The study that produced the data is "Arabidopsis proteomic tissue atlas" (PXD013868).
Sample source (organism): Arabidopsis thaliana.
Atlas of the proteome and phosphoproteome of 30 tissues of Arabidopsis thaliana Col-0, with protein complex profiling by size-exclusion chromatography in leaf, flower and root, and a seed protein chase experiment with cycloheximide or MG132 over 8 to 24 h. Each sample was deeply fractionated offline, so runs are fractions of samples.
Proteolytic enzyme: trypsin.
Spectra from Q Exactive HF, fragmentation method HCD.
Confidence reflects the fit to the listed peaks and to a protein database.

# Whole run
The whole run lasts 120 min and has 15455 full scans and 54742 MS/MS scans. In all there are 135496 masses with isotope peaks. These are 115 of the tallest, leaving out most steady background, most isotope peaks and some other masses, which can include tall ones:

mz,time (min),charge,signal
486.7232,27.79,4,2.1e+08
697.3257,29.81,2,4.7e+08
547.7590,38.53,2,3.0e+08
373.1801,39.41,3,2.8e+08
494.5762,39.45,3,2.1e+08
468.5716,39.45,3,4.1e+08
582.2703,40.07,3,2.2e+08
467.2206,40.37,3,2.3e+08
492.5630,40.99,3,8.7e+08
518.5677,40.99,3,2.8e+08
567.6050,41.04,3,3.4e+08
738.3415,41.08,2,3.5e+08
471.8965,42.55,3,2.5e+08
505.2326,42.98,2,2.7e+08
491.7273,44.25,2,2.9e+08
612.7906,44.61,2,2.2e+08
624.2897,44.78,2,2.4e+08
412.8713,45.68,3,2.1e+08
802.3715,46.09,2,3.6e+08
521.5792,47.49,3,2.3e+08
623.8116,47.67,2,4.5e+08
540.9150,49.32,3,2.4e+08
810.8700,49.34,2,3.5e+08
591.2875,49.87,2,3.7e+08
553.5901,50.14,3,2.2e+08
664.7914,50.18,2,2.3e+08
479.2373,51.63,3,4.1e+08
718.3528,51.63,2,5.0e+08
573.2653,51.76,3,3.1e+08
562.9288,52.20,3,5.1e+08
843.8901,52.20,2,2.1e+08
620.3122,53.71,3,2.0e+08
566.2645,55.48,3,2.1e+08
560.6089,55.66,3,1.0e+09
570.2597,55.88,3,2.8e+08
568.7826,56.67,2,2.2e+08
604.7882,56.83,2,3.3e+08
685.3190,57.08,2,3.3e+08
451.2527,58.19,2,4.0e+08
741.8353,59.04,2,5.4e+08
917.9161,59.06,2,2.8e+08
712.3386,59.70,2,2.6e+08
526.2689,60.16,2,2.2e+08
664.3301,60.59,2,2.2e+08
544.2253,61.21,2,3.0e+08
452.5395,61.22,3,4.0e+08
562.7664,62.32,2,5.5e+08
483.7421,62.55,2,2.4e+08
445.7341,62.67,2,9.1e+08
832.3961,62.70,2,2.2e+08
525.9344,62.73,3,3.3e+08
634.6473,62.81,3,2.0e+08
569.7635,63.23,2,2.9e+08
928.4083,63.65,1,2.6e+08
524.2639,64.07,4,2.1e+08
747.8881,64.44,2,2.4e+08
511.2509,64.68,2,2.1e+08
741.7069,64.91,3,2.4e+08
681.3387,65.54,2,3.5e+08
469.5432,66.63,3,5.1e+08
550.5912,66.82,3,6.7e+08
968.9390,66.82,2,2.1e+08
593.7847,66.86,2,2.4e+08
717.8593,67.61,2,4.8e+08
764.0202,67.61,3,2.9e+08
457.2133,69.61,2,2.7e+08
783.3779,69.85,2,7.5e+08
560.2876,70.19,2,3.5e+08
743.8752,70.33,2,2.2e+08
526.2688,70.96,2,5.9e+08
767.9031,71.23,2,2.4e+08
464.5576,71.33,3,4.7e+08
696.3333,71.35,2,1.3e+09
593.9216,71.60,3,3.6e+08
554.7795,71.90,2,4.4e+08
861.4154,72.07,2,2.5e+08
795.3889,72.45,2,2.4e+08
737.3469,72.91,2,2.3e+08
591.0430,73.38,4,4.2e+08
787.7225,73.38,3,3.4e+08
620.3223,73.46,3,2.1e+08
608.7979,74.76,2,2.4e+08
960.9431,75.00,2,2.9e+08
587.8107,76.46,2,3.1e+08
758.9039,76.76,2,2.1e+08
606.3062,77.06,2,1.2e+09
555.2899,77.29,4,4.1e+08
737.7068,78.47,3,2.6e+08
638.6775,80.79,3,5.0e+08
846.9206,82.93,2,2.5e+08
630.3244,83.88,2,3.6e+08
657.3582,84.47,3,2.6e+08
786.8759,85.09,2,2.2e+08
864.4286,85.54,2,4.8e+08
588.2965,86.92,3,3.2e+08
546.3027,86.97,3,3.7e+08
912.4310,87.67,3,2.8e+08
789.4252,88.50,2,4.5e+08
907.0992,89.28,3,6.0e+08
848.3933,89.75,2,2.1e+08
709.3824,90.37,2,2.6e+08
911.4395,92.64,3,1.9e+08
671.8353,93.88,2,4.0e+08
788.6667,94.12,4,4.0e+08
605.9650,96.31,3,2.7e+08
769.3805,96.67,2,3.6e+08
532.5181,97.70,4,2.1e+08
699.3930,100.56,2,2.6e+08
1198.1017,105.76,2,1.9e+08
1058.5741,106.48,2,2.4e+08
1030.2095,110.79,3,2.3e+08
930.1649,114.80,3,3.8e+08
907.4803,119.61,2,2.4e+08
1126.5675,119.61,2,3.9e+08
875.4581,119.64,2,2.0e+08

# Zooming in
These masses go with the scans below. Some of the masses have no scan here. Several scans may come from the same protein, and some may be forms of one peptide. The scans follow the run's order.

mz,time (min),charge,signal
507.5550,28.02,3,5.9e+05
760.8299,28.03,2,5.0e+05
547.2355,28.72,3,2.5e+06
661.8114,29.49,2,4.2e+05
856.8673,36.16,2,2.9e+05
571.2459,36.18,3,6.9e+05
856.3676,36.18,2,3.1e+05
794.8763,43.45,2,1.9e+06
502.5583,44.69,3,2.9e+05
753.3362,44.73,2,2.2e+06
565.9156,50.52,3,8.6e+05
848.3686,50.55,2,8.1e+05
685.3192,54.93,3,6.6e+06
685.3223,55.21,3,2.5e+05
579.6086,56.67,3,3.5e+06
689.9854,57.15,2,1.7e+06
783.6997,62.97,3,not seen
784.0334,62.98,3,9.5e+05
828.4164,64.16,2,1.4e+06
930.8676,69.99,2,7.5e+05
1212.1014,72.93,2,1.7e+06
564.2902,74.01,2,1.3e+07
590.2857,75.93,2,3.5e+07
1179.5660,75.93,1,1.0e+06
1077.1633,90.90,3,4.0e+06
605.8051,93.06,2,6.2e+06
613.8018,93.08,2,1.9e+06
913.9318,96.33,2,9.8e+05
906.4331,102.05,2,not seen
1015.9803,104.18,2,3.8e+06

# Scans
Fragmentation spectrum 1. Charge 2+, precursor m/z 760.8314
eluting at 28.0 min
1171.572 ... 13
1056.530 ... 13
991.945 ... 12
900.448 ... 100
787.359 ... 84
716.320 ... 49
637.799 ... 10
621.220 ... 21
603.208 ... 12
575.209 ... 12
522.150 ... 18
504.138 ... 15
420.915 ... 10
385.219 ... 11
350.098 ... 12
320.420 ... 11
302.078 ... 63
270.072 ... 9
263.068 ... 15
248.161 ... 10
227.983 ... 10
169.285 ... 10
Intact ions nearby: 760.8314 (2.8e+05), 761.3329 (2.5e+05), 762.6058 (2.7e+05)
Assignment: DSM(ox)DGVIASDEHTK, probability 99%
Ion assignments:
y2	248.16
internal M(ox)D	263.07
b3	350.10
y3	385.22
b5-H2O	504.14
b5	522.15
b6-H2O	603.21
b6	621.22
y6	716.32
y7	787.36
y8	900.45
y10	1056.53
y11	1171.57

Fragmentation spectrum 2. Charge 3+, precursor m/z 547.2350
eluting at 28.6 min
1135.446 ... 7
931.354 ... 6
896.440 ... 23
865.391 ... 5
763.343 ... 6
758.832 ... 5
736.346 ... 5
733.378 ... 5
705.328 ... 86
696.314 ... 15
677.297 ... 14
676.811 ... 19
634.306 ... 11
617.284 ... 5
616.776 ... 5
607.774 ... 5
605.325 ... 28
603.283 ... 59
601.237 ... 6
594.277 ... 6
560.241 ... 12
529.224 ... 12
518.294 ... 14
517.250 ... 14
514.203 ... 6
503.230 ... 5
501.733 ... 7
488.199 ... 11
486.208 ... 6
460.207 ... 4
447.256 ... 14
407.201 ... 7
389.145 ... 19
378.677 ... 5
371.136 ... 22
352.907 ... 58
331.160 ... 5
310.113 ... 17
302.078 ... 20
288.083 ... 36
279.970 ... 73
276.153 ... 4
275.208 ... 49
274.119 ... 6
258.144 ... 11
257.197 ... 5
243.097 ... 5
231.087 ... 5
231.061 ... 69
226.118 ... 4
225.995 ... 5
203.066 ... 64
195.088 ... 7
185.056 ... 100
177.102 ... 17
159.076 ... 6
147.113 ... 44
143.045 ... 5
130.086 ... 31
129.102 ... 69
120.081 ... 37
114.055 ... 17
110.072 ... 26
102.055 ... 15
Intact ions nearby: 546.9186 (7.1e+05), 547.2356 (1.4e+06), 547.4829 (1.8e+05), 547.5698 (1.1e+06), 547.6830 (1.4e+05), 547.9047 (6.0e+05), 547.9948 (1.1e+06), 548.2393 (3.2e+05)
Assignment: DDGFDGHYQSAGDKK, probability 99%
Ion assignments:
immonium H	110.07
immonium F	120.08
y1-H2O	129.10
y1-NH3	130.09
y1	147.11
internal SA	159.08
internal GH	195.09
a2	203.07
b2	231.06
y2-H2O	257.20
y2	275.21
b3	288.08
internal DGH	310.11
y4	447.26
internal GHYQ	486.21
y9(2+)	517.25
y5	518.29
y11-H2O(2+)	594.28
y11(2+)	603.28
y6	605.33
y12(2+)	676.81
y13-H2O(2+)	696.31
y13(2+)	705.33
y7	733.38
y8	896.44

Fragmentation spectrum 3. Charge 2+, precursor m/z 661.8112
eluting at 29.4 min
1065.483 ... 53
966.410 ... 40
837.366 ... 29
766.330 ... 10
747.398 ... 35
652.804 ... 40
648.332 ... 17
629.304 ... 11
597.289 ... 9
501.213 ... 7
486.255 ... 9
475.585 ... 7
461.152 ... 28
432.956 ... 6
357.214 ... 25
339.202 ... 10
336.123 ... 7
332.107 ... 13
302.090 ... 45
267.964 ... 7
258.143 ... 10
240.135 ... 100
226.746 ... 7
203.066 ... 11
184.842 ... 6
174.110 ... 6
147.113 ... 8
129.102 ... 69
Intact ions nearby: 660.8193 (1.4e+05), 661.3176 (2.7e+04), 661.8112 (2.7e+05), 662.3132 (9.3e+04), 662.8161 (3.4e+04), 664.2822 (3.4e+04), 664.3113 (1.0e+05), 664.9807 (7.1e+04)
Assignment: EKVEAEMETEK, probability 99%
Ion assignments:
y1-H2O	129.10
y1	147.11
b2-H2O	240.14
b2	258.14
b3-H2O	339.20
b3	357.21
b4	486.26
y10(2+)	597.29
parent-H2O(2+)	652.80
y6	766.33
y7	837.37
y8	966.41
y9	1065.48

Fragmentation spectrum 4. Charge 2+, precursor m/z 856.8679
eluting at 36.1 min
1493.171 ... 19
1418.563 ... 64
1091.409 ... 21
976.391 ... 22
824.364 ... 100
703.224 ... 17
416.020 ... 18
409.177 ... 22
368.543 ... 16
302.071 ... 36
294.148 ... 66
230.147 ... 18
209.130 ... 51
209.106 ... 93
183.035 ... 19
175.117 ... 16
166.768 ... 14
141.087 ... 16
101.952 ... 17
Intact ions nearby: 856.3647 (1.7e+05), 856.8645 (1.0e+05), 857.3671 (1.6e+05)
Assignment: RQEESAC(cam)DDLVDM(ox)K picked at isotope +1, probability 90%
Ion assignments:
y2	294.15
y3	409.18
parent-CH4SO(2+)	824.36
b8	976.39
b9	1091.41

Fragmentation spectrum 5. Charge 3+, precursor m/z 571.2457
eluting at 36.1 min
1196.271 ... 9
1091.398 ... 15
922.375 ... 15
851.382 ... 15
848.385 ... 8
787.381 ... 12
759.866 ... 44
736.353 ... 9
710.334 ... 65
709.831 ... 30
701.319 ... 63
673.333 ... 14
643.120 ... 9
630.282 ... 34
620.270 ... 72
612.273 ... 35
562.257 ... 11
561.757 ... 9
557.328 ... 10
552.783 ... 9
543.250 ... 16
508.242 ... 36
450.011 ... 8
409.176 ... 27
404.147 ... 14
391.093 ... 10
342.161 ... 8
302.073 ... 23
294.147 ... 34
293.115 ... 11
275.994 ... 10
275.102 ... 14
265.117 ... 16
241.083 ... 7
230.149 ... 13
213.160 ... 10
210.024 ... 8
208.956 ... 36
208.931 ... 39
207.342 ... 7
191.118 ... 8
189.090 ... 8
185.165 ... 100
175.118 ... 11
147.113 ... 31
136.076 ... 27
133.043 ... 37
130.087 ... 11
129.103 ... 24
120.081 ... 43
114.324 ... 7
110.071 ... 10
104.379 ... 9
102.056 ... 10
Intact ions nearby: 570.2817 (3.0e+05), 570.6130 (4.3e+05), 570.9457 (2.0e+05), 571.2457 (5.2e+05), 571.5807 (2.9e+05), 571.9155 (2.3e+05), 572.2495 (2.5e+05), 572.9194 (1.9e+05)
Assignment: RQEESAC(cam)DDLVDM(ox)K, probability 99%
Ion assignments:
immonium E	102.06
y1-H2O	129.10
y1-NH3	130.09
immonium C(cam)	133.04
y1	147.11
y2-CH4SO	230.15
y2	294.15
b6-H2O(2+)	342.16
internal C(cam)DD	391.09
y3	409.18
y4	508.24
b4	543.25
y5-CH4SO	557.33
b5-H2O	612.27
b5	630.28
b6	701.32
y6	736.35
y7-CH4SO	787.38
y7	851.38
b9	1091.40

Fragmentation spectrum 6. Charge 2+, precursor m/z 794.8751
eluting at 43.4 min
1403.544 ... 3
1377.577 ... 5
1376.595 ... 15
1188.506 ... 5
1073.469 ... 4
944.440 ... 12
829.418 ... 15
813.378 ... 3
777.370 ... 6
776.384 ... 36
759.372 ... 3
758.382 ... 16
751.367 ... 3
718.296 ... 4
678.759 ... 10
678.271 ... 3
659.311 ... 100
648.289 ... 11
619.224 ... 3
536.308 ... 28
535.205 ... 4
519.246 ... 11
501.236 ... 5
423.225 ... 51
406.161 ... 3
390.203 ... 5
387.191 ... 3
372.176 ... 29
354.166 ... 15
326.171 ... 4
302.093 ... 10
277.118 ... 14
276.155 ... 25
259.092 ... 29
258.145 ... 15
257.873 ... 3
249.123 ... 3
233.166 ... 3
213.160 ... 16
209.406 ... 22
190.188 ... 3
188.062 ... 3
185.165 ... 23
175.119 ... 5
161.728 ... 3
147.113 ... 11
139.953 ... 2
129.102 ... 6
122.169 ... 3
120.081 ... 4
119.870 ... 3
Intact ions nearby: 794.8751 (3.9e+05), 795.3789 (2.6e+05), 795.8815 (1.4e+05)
Assignment: VLSTDEDAVPNSADR, probability 99%
Ion assignments:
y1	175.12
a2	185.17
b2	213.16
y6	659.31
y7	758.38
y8	829.42
y9	944.44
y10	1073.47
y11	1188.51
y13	1376.60

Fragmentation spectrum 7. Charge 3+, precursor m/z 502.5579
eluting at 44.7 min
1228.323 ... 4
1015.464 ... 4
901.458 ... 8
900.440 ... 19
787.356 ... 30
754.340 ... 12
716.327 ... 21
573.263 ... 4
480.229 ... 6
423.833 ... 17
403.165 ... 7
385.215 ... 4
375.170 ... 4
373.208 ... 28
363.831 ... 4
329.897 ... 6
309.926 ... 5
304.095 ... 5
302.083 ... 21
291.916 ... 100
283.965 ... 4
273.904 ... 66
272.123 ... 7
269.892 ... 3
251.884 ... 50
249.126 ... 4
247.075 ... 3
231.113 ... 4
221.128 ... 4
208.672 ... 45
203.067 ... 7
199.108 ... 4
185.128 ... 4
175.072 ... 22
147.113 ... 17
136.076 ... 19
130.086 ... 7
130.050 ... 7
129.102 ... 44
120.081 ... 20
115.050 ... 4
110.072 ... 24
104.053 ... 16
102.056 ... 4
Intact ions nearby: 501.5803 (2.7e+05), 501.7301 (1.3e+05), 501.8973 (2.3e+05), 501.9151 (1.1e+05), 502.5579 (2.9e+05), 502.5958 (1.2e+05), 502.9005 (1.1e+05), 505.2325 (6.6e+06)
Assignment: DSMDGVIASDEHTK picked at isotope +1, probability 90%
Ion assignments:
immonium E	102.06
immonium M	104.05
immonium H	110.07
y1-H2O	129.10
y1-NH3	130.09
y1	147.11
a2	175.07
b2	203.07
y4-NH3(2+)	249.13
internal DGV	272.12
internal MDG	304.10
y3	385.22
internal MDGV	403.17
y6	716.33
y7	787.36
y8	900.44

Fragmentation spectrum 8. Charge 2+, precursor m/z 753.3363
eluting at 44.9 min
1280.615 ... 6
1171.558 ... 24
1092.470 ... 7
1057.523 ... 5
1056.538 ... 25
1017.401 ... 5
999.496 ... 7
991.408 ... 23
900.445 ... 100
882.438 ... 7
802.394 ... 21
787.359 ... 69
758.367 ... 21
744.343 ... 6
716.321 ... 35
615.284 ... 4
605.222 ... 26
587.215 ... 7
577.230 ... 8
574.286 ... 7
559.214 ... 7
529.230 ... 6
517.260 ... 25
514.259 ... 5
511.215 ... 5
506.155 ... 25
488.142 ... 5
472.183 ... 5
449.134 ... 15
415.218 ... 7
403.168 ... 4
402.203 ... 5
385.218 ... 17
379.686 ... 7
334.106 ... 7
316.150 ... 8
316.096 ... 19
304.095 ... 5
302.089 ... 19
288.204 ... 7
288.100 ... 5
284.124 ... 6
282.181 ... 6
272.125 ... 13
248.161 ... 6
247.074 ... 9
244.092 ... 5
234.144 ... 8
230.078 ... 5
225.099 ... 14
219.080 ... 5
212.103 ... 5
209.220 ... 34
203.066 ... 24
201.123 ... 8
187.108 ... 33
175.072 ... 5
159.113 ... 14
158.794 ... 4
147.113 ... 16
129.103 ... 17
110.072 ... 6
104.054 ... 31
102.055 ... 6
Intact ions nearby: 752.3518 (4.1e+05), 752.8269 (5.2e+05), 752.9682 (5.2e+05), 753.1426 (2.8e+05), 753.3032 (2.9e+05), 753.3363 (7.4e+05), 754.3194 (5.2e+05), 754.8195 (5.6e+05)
Assignment: DSMDGVIASDEHTK picked at isotope +1, probability 99%
Ion assignments:
immonium E	102.06
immonium M	104.05
immonium H	110.07
y1-H2O	129.10
y1	147.11
a2	175.07
b2	203.07
internal SM	219.08
internal MD	247.07
y2	248.16
internal DGV	272.13
internal MDG	304.10
b3-H2O	316.10
b3	334.11
y3	385.22
b4	449.13
b5-H2O	488.14
b5	506.16
y4	514.26
a6	577.23
b6-H2O	587.22
b6	605.22
y6	716.32
y7	787.36
y8-H2O	882.44
y8	900.45
b10	991.41
y10	1056.54
y11	1171.56

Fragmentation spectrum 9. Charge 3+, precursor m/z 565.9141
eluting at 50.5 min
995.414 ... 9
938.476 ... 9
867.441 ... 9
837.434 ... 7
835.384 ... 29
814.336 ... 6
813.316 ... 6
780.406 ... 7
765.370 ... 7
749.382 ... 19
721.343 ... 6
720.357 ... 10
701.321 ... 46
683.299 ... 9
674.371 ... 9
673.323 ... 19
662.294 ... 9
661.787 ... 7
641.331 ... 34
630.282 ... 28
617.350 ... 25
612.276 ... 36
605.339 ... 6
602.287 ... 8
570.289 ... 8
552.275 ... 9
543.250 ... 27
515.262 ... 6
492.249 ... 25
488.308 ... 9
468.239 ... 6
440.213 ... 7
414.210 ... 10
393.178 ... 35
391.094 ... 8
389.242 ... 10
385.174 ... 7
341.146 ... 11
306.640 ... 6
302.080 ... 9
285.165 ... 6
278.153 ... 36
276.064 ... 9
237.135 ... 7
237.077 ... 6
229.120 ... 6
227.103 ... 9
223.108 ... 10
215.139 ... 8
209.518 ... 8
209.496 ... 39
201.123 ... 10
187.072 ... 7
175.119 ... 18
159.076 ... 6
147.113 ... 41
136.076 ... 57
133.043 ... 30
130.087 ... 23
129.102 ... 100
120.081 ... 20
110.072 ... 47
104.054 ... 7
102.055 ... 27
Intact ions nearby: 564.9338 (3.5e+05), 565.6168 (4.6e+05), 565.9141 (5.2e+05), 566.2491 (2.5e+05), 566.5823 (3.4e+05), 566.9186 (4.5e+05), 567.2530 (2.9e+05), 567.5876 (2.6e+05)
Compared with scan 5, this peptide measures about 15.99 Da lighter. Recurring here: that scan's b4, b5, b6 and y1. Moved by the same mass: that scan's y2 to 278.15, y3 to 393.18, y4 to 492.25, y6 to 720.36, y7 to 835.38.
Assignment: RQEESAC(cam)DDLVDMK, probability 99%
Ion assignments:
immonium E	102.06
immonium M	104.05
y1-H2O	129.10
y1-NH3	130.09
immonium C(cam)	133.04
y1	147.11
y2	278.15
b2	285.17
b5-H2O(2+)	306.64
internal C(cam)DD	391.09
y3	393.18
b3	414.21
y4	492.25
b4	543.25
a5	602.29
b5-H2O	612.28
b5	630.28
a6	673.32
b6	701.32
y6	720.36
y7	835.38
y8	995.41

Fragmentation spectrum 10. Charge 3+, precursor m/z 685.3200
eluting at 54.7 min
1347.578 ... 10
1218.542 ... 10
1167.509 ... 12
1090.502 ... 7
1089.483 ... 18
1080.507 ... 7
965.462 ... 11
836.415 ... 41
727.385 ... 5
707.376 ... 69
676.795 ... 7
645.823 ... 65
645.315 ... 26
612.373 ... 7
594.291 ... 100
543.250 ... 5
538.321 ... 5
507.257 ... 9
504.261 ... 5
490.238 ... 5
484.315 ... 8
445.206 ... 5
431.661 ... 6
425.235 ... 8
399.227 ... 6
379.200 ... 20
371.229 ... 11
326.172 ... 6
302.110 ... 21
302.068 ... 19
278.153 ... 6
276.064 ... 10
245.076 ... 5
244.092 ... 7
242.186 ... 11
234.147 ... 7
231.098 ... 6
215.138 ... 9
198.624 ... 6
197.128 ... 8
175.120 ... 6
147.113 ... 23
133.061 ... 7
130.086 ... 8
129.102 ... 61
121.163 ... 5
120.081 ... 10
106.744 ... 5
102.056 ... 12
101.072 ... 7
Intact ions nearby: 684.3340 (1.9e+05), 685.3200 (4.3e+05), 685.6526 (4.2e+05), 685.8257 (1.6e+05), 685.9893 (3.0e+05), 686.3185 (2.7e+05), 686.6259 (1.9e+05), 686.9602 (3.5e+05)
Assignment: LKELQDC(cam)SDEEISQTMK, probability 99%
Ion assignments:
immonium Q	101.07
immonium E	102.06
y1-H2O	129.10
y1-NH3	130.09
y1	147.11
b4-NH3(2+)	234.15
b2	242.19
internal QD	244.09
internal DE	245.08
internal DC(cam)	276.06
y2	278.15
b3	371.23
y3	379.20
b4	484.32
y4-NH3	490.24
y4	507.26
y5	594.29
b5	612.37
y6	707.38
b6	727.39
y7	836.42
y8	965.46
y9	1080.51
b9	1089.48
y10	1167.51
b10	1218.54
b11	1347.58

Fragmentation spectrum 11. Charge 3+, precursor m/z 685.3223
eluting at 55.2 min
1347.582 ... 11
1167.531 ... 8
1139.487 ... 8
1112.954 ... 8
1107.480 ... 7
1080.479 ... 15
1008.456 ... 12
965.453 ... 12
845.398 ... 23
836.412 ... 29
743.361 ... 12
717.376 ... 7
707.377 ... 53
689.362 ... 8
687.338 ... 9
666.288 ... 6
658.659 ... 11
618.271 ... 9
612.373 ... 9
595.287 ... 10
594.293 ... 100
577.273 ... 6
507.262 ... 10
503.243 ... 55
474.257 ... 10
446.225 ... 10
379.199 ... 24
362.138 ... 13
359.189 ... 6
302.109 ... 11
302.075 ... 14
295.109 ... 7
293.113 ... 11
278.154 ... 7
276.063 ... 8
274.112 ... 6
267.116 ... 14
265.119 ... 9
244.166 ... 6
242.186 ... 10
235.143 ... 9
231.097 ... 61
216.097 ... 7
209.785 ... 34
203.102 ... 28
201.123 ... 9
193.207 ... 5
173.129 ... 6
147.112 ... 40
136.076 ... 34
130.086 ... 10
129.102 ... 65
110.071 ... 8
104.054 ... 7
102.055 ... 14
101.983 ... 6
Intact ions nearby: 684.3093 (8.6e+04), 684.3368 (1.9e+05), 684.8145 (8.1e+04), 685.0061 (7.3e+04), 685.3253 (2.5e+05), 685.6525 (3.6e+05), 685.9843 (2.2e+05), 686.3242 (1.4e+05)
Same precursor as scan 10. Recurring here: that scan's y2, y3, y4, y5, y6, y7, y8 and y10.
Assignment: LKELQDC(cam)SDEEISQTMK, probability 90%
Ion assignments:
immonium E	102.06
immonium M	104.05
y1-H2O	129.10
y1-NH3	130.09
y1	147.11
b2	242.19
y2	278.15
y3	379.20
y4	507.26
y5-NH3	577.27
y5	594.29
b5	612.37
y6-H2O	689.36
y6	707.38
y7	836.41
y8	965.45
y9	1080.48
y10	1167.53
b11	1347.58

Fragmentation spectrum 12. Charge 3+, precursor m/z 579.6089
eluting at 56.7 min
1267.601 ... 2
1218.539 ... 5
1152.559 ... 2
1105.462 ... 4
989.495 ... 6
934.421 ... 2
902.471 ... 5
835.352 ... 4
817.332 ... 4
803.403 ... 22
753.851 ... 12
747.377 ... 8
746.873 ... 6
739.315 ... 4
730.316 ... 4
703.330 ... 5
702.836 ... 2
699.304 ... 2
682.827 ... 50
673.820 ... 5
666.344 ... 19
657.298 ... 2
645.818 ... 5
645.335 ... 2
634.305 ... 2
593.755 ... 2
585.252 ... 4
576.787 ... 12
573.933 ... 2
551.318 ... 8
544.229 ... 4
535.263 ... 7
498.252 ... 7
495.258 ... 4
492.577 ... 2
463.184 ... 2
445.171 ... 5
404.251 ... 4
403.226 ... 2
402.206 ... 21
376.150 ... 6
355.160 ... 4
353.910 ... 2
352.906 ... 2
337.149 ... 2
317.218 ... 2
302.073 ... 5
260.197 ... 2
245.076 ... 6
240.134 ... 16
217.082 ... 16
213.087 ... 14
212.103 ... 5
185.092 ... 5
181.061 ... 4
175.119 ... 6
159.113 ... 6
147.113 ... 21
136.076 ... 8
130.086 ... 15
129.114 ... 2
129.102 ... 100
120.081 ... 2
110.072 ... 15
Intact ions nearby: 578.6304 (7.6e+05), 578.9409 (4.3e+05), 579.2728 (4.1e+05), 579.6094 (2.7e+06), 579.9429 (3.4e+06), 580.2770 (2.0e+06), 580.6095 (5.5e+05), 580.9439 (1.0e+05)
Assignment: DEKPDYSVHDFSGIK, probability 99%
Ion assignments:
immonium H	110.07
immonium F	120.08
y1-H2O	129.10
y1-NH3	130.09
immonium Y	136.08
y1	147.11
y3(2+)	159.11
internal PD-CO	185.09
internal PD	213.09
a2	217.08
b2	245.08
y2	260.20
y3	317.22
b3-H2O	355.16
internal PDY	376.15
y7(2+)	402.21
y4	404.25
internal PDYS	463.18
y9(2+)	495.26
y13(3+)	498.25
y5	551.32
parent-NH3(3+)	573.93
y10(2+)	576.79
b5	585.25
b10(2+)	593.76
y11(2+)	634.31
y6	666.34
y12-H2O(2+)	673.82
y12(2+)	682.83
b13(2+)	739.32
y13(2+)	746.87
y13(2+) iso1	747.38
y7	803.40
b7-H2O	817.33
b7	835.35
y8	902.47
b8	934.42
y9	989.50
y10	1152.56
y11	1267.60

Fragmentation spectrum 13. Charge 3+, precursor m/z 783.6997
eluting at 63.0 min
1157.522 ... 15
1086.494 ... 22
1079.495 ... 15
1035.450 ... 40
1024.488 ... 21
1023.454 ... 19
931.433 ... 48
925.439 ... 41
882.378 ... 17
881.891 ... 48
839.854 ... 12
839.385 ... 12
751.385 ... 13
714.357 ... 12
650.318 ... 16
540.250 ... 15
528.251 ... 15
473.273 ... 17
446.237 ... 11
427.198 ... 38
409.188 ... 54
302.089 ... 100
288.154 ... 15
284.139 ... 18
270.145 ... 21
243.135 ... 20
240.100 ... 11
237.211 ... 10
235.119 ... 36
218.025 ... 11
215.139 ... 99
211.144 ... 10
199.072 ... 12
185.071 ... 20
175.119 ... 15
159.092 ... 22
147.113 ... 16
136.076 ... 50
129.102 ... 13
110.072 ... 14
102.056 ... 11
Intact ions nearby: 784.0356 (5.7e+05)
Assignment: HPLTNLC(cam)NELADEQSVEHSR, probability 90%
Ion assignments:
immonium E	102.06
immonium H	110.07
y1	175.12
b2	235.12
y4	528.25
b9(2+)	540.25
y6	714.36
b9	1079.50
y9	1086.49
y10	1157.52

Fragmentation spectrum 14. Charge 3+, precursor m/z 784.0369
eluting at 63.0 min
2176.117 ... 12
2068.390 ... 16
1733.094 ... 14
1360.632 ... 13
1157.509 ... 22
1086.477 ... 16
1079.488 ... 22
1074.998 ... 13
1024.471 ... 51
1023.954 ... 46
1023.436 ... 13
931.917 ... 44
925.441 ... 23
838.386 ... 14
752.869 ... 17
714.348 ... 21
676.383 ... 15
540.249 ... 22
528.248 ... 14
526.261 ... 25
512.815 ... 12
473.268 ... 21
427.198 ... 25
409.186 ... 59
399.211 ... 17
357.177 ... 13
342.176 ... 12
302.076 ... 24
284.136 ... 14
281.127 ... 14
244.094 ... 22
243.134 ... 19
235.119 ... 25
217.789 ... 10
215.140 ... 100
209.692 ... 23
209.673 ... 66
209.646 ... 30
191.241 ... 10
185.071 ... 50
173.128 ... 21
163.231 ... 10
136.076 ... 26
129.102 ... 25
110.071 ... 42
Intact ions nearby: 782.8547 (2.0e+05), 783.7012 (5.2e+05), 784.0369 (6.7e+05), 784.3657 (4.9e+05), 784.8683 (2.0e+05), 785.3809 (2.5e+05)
Assignment: HPLTNLC(cam)NELADEQSVEHSR picked at isotope +1, probability 90%
Ion assignments:
immonium H	110.07
b2	235.12
internal NEL	357.18
y3	399.21
y4	528.25
b9(2+)	540.25
b6	676.38
y6	714.35
b9	1079.49
y9	1086.48
y10	1157.51
b12-H2O	1360.63

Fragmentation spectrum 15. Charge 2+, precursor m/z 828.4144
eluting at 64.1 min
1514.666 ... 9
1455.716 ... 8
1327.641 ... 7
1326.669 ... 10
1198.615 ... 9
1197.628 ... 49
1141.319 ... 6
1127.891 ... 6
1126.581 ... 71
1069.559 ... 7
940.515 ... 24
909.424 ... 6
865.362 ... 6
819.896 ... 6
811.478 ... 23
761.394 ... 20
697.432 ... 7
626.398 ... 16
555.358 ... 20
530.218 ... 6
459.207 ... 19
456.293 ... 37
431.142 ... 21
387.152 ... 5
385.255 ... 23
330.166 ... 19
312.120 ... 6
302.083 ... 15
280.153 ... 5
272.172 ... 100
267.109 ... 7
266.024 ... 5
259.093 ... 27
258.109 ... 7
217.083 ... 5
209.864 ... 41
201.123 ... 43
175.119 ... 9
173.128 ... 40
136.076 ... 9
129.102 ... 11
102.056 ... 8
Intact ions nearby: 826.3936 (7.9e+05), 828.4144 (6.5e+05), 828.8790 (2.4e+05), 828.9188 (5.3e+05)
Assignment: SLEEAGEENAAVAIPR, probability 99%
Ion assignments:
immonium E	102.06
a2	173.13
y1	175.12
b2	201.12
internal EAG	258.11
internal EE	259.09
y2	272.17
b3	330.17
y3	385.26
internal EEAG	387.15
y4	456.29
b4	459.21
y5	555.36
y6	626.40
y7	697.43
y8	811.48
parent-NH3(2+)	819.90
y9	940.52
y10	1069.56
y11	1126.58
y12	1197.63
y13	1326.67
y14	1455.72

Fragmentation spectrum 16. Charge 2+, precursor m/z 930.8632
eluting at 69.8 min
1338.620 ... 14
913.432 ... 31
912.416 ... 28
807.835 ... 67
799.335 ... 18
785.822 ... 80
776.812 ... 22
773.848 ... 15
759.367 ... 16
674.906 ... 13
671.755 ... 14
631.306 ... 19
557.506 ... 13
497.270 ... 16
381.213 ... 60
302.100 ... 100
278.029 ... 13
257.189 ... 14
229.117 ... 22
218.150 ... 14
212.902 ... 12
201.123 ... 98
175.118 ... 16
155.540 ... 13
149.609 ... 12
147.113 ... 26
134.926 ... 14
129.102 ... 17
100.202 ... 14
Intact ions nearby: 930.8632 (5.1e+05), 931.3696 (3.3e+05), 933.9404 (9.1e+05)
Assignment: unidentified

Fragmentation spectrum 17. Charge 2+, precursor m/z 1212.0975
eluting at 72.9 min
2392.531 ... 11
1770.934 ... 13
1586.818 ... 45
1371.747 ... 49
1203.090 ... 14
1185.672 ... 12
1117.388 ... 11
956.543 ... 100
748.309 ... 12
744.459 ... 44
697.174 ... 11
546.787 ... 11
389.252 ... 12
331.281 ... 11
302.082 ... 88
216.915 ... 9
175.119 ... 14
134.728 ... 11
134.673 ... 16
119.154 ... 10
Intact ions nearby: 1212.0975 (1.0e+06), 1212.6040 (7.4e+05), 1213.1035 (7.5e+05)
Assignment: GYSEESLASQGETKPDLEIITR, probability 90%
Ion assignments:
y1	175.12
y3	389.25
y6	744.46
b7-H2O	748.31
y8	956.54
y10	1185.67
parent-H2O(2+)	1203.09
y12	1371.75
y14	1586.82
y16	1770.93

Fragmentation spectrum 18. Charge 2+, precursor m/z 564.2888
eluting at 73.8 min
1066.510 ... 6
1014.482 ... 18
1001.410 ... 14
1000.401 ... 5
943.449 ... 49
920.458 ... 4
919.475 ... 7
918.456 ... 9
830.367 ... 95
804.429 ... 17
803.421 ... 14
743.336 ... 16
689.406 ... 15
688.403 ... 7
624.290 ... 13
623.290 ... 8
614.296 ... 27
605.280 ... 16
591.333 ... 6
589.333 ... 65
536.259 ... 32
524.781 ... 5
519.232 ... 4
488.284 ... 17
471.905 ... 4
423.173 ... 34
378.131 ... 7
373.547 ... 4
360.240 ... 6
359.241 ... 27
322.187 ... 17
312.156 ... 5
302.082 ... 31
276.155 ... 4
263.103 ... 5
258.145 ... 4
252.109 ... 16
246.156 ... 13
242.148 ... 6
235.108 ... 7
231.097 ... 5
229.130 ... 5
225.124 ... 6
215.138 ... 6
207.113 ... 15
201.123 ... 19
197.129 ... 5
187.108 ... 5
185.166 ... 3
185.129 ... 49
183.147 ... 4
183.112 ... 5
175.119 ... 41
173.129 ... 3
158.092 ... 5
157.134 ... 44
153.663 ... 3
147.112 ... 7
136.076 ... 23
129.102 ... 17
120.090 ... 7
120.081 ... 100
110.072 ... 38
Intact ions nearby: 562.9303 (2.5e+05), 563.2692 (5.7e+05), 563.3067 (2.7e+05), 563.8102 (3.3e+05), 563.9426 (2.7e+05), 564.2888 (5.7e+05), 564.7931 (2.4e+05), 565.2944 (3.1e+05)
Assignment: LAISEYEFR, probability 99%
Ion assignments:
immonium F	120.08
immonium Y	136.08
a2	157.13
y1-NH3	158.09
internal IS-CO	173.13
y1	175.12
internal IS-H2O	183.11
b2	185.13
internal IS	201.12
y2	322.19
y4	614.30
y5	743.34
y6	830.37
y7	943.45
y8	1014.48
Apparently also in the isolation window: HNGNISFDDVTEIAR [z=3] - y2 246.16, b2 252.11, y3 359.24, b4 423.17, y4 488.28, b5 536.26, y5 589.33, b6 623.29, y7 803.42, y8 918.46

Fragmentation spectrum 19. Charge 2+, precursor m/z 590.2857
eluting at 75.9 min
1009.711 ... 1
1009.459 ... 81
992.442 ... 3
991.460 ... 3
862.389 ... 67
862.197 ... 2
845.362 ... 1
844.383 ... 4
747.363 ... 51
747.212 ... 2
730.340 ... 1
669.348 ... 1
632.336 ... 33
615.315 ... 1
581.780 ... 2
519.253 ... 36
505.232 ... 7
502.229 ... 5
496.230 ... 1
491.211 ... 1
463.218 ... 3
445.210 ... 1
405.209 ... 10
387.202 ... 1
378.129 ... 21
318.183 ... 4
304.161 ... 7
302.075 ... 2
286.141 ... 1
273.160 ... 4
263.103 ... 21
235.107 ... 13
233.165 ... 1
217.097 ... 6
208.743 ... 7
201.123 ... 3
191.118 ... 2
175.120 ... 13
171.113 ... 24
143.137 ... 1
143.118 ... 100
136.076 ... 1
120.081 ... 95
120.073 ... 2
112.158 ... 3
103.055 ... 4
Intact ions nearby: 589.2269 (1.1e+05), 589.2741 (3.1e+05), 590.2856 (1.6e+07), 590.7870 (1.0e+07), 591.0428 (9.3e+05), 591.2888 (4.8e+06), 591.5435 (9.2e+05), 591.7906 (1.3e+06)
Assignment: GIFDDLNTER, probability 99%
Ion assignments:
immonium F	120.08
a2	143.12
b2	171.11
y1	175.12
internal FD-CO	235.11
internal FD	263.10
y2	304.16
b3	318.18
internal FDD	378.13
y3-H2O	387.20
y3	405.21
internal IFDD	491.21
y8-H2O(2+)	496.23
y4-NH3	502.23
y8(2+)	505.23
y4	519.25
y5-NH3	615.32
y5	632.34
y6-NH3	730.34
y6	747.36
y7-H2O	844.38
y7-NH3	845.36
y7	862.39
y8	1009.46

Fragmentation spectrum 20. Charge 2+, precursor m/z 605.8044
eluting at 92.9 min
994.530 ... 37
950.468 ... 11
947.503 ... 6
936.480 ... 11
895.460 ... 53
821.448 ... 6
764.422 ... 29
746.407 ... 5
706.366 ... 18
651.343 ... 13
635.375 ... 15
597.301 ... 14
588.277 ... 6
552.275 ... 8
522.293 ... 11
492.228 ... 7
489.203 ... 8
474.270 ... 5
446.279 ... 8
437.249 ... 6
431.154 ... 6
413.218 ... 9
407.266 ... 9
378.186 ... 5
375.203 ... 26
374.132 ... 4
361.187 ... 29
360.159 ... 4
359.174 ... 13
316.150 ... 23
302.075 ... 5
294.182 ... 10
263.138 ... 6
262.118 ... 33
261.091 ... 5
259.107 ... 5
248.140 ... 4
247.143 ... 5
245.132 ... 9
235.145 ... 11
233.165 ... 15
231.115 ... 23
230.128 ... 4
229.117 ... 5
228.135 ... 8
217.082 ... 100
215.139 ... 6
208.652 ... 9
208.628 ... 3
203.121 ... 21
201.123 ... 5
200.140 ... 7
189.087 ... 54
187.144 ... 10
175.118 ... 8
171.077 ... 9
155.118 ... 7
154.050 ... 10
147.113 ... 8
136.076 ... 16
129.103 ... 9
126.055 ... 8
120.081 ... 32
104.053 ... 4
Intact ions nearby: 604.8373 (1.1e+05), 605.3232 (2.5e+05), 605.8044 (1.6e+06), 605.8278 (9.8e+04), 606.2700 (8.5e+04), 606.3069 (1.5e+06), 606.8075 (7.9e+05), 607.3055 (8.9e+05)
Assignment: SEVMEIDLFK, probability 99%
Ion assignments:
immonium M	104.05
immonium F	120.08
y1-H2O	129.10
y1	147.11
a2	189.09
internal EV-CO	201.12
internal VM-CO	203.12
b2	217.08
internal EV	229.12
internal VM	231.12
internal ME	261.09
y2	294.18
b3	316.15
internal EVM	360.16
y3	407.27
internal EVME	489.20
y4	522.29
y5	635.38
y6-H2O	746.41
y6	764.42
y7	895.46
y8	994.53
Apparently also in the isolation window: QFDGLVDVYR [z=2] - y1 175.12, y3 437.25, y4 552.28, y5 651.34, y7 821.45, y8 936.48

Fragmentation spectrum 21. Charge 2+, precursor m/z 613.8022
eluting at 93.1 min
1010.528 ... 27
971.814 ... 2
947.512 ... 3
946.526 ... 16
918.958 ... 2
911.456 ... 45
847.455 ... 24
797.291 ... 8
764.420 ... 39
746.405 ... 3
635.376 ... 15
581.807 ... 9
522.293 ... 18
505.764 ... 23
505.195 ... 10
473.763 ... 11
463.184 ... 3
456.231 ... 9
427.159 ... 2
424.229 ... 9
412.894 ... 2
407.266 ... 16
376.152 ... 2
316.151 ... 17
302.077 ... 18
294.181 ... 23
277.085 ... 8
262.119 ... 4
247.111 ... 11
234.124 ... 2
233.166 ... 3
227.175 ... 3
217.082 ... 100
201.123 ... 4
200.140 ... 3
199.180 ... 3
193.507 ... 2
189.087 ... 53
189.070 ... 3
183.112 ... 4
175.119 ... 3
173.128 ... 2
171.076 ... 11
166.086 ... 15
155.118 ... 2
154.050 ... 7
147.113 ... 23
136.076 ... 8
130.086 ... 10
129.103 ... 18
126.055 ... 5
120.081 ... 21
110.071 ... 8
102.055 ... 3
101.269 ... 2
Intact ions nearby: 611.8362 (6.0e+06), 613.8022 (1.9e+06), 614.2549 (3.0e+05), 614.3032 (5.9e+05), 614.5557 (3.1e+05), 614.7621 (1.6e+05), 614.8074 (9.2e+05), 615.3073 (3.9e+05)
Relative to scan 20, the neutral mass is about 16.00 Da heavier. The peaks in common include that scan's b2, b3, y1, y2, y3, y4, y5 and y6. Shifted by that mass: scan 20's y7 to 911.46, y8 to 1010.53.
Assignment: SEVM(ox)EIDLFK, probability 99%
Ion assignments:
immonium E	102.06
immonium F	120.08
y1-H2O	129.10
y1-NH3	130.09
y1	147.11
a2	189.09
b2	217.08
internal VM(ox)	247.11
internal M(ox)E	277.09
y2	294.18
b3	316.15
internal EVM(ox)	376.15
y3	407.27
y7-CH4SO(2+)	424.23
y7(2+)	456.23
b4	463.18
y8-CH4SO(2+)	473.76
internal EVM(ox)E	505.20
y8(2+)	505.76
y4	522.29
parent-CH4SO(2+)	581.81
y5	635.38
y6-H2O	746.41
y6	764.42
y7-CH4SO	847.46
y7	911.46
y8-CH4SO	946.53
y8	1010.53

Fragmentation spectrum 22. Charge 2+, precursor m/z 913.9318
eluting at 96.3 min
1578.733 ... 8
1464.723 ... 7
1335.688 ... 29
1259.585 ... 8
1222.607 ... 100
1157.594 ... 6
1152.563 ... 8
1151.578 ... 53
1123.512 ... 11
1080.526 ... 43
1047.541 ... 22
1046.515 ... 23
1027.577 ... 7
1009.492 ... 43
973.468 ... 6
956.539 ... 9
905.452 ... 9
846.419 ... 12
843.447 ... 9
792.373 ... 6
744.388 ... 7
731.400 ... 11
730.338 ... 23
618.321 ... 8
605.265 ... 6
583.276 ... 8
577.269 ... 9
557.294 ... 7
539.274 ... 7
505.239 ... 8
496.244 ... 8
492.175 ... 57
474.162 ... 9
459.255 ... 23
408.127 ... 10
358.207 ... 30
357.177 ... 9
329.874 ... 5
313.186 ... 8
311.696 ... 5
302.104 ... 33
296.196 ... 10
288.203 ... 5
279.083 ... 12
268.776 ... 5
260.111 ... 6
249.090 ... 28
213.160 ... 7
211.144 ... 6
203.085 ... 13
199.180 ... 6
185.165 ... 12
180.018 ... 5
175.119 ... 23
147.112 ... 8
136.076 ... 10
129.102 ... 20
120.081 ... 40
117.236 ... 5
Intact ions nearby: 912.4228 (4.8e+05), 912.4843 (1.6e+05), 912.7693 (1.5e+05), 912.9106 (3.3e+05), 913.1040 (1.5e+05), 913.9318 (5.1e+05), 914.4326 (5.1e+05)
Assignment: M(ox)TNEIAAAYDLLNTDR, probability 99%
Ion assignments:
immonium Y	136.08
y1	175.12
b2	249.09
internal NEI	357.18
b4-H2O	474.16
b4	492.18
y8-H2O(2+)	496.24
y4	505.24
b5	605.27
y5	618.32
y6	731.40
y7	846.42
y8	1009.49
y9	1080.53
y10	1151.58
y11	1222.61
y12	1335.69
y13	1464.72
Apparently also in the isolation window: M(ox)MEEMEAIVDAVTPNK [z=2] - y1 147.11, b2 279.08, y3 358.21, b3 408.13, y4 459.26, y7 744.39, y9 956.54, y10 1027.58

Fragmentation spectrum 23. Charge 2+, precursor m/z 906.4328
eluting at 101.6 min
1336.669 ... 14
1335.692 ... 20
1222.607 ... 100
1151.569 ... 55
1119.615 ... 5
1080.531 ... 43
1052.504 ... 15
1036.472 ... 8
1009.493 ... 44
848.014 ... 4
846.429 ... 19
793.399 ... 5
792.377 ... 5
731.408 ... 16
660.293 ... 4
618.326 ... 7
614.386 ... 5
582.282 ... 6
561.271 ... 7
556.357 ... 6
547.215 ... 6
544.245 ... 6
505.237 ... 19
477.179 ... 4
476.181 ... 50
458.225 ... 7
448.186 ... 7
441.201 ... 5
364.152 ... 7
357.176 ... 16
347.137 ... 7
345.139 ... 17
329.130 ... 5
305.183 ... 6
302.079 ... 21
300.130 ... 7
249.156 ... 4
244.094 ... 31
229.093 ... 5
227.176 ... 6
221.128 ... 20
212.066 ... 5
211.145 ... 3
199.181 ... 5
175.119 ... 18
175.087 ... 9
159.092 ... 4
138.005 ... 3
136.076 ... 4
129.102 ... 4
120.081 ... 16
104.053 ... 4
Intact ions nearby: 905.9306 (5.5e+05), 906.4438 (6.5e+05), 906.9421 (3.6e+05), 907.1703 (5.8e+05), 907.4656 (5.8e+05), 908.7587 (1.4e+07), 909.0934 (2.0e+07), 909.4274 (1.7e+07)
Assignment: MTNEIAAAYDLLNTDR picked at isotope +1, probability 99%
Ion assignments:
immonium M	104.05
immonium Y	136.08
y1	175.12
internal LL-CO	199.18
internal LL	227.18
internal NE	244.09
b3-H2O	329.13
internal TNE	345.14
b3	347.14
internal NEI	357.18
a4	448.19
internal TNEI	458.23
b4	476.18
y4	505.24
y5	618.33
y6	731.41
y7	846.43
y8	1009.49
y9	1080.53
y10	1151.57
y11	1222.61
y12	1335.69

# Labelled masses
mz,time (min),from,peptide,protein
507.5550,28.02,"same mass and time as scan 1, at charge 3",DSM(ox)DGVIASDEHTK,a variant or close relative of Dentin sialophosphoprotein-like protein (Q9FGR1)
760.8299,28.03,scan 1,DSM(ox)DGVIASDEHTK,a variant or close relative of Dentin sialophosphoprotein-like protein (Q9FGR1)
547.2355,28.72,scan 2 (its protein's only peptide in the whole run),DDGFDGHYQSAGDKK,AGD6 (rests on one peptide)
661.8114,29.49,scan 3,EKVEAEMETEK,Filament-like plant protein 7 (Q9LT80)
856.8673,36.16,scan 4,RQEESAC(cam)DDLVDM(ox)K picked at isotope +1,Filament-like plant protein 7 (Q9LT80)
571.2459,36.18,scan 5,RQEESAC(cam)DDLVDM(ox)K,Filament-like plant protein 7 (Q9LT80)
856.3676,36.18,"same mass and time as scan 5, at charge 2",RQEESAC(cam)DDLVDM(ox)K,Filament-like plant protein 7 (Q9LT80)
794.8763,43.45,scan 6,VLSTDEDAVPNSADR,ARM repeat superfamily protein (Q9LHK2)
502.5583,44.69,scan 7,DSMDGVIASDEHTK picked at isotope +1,a variant or close relative of Dentin sialophosphoprotein-like protein (Q9FGR1)
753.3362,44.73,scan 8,DSMDGVIASDEHTK picked at isotope +1,a variant or close relative of Dentin sialophosphoprotein-like protein (Q9FGR1)
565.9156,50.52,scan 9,RQEESAC(cam)DDLVDMK,Filament-like plant protein 7 (Q9LT80)
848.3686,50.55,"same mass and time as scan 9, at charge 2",RQEESAC(cam)DDLVDMK,Filament-like plant protein 7 (Q9LT80)
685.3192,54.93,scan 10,LKELQDC(cam)SDEEISQTMK,FAR1
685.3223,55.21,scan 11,LKELQDC(cam)SDEEISQTMK,FAR1
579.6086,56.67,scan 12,DEKPDYSVHDFSGIK,Dentin sialophosphoprotein-like protein (Q9FGR1)
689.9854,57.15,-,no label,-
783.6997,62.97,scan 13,HPLTNLC(cam)NELADEQSVEHSR,Dentin sialophosphoprotein-like protein (Q9FGR1)
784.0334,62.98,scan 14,HPLTNLC(cam)NELADEQSVEHSR picked at isotope +1,Dentin sialophosphoprotein-like protein (Q9FGR1)
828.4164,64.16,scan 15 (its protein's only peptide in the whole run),SLEEAGEENAAVAIPR,Uncharacterized protein At2g33000 (O48765) (rests on one peptide)
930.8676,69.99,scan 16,no label,-
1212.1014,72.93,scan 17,GYSEESLASQGETKPDLEIITR,At5g39410
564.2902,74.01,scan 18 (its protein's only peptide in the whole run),LAISEYEFR,Uncharacterized protein T21H19_130 (Q9LF07) (rests on one peptide)
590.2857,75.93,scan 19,GIFDDLNTER,FAR1
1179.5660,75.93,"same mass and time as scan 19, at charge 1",GIFDDLNTER,FAR1
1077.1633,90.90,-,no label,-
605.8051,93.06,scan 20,SEVMEIDLFK,FAR1
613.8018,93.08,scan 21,SEVM(ox)EIDLFK,FAR1
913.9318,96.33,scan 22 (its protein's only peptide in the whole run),M(ox)TNEIAAAYDLLNTDR,ABCA10 (rests on one peptide)
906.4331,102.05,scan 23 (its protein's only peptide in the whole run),MTNEIAAAYDLLNTDR picked at isotope +1,ABCA10 (rests on one peptide)
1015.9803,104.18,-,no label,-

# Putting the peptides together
- Scans 1, 7, 8, 12, 13 and 14: 3 peptides of Dentin sialophosphoprotein-like protein (At5g52530, Q9FGR1) or of its close relatives.
- Scans 3, 4, 5 and 9: 2 peptides of Filament-like plant protein 7 (Q9LT80). These scans cover residues 146-159 and 522-532 of its 714 residues.
- Scans 10, 11, 19, 20 and 21: 3 peptides of Fatty acyl-CoA reductase 1 (FAR1, Q39152). These scans cover residues 59-68, 203-219 and 438-447 of its 491 residues.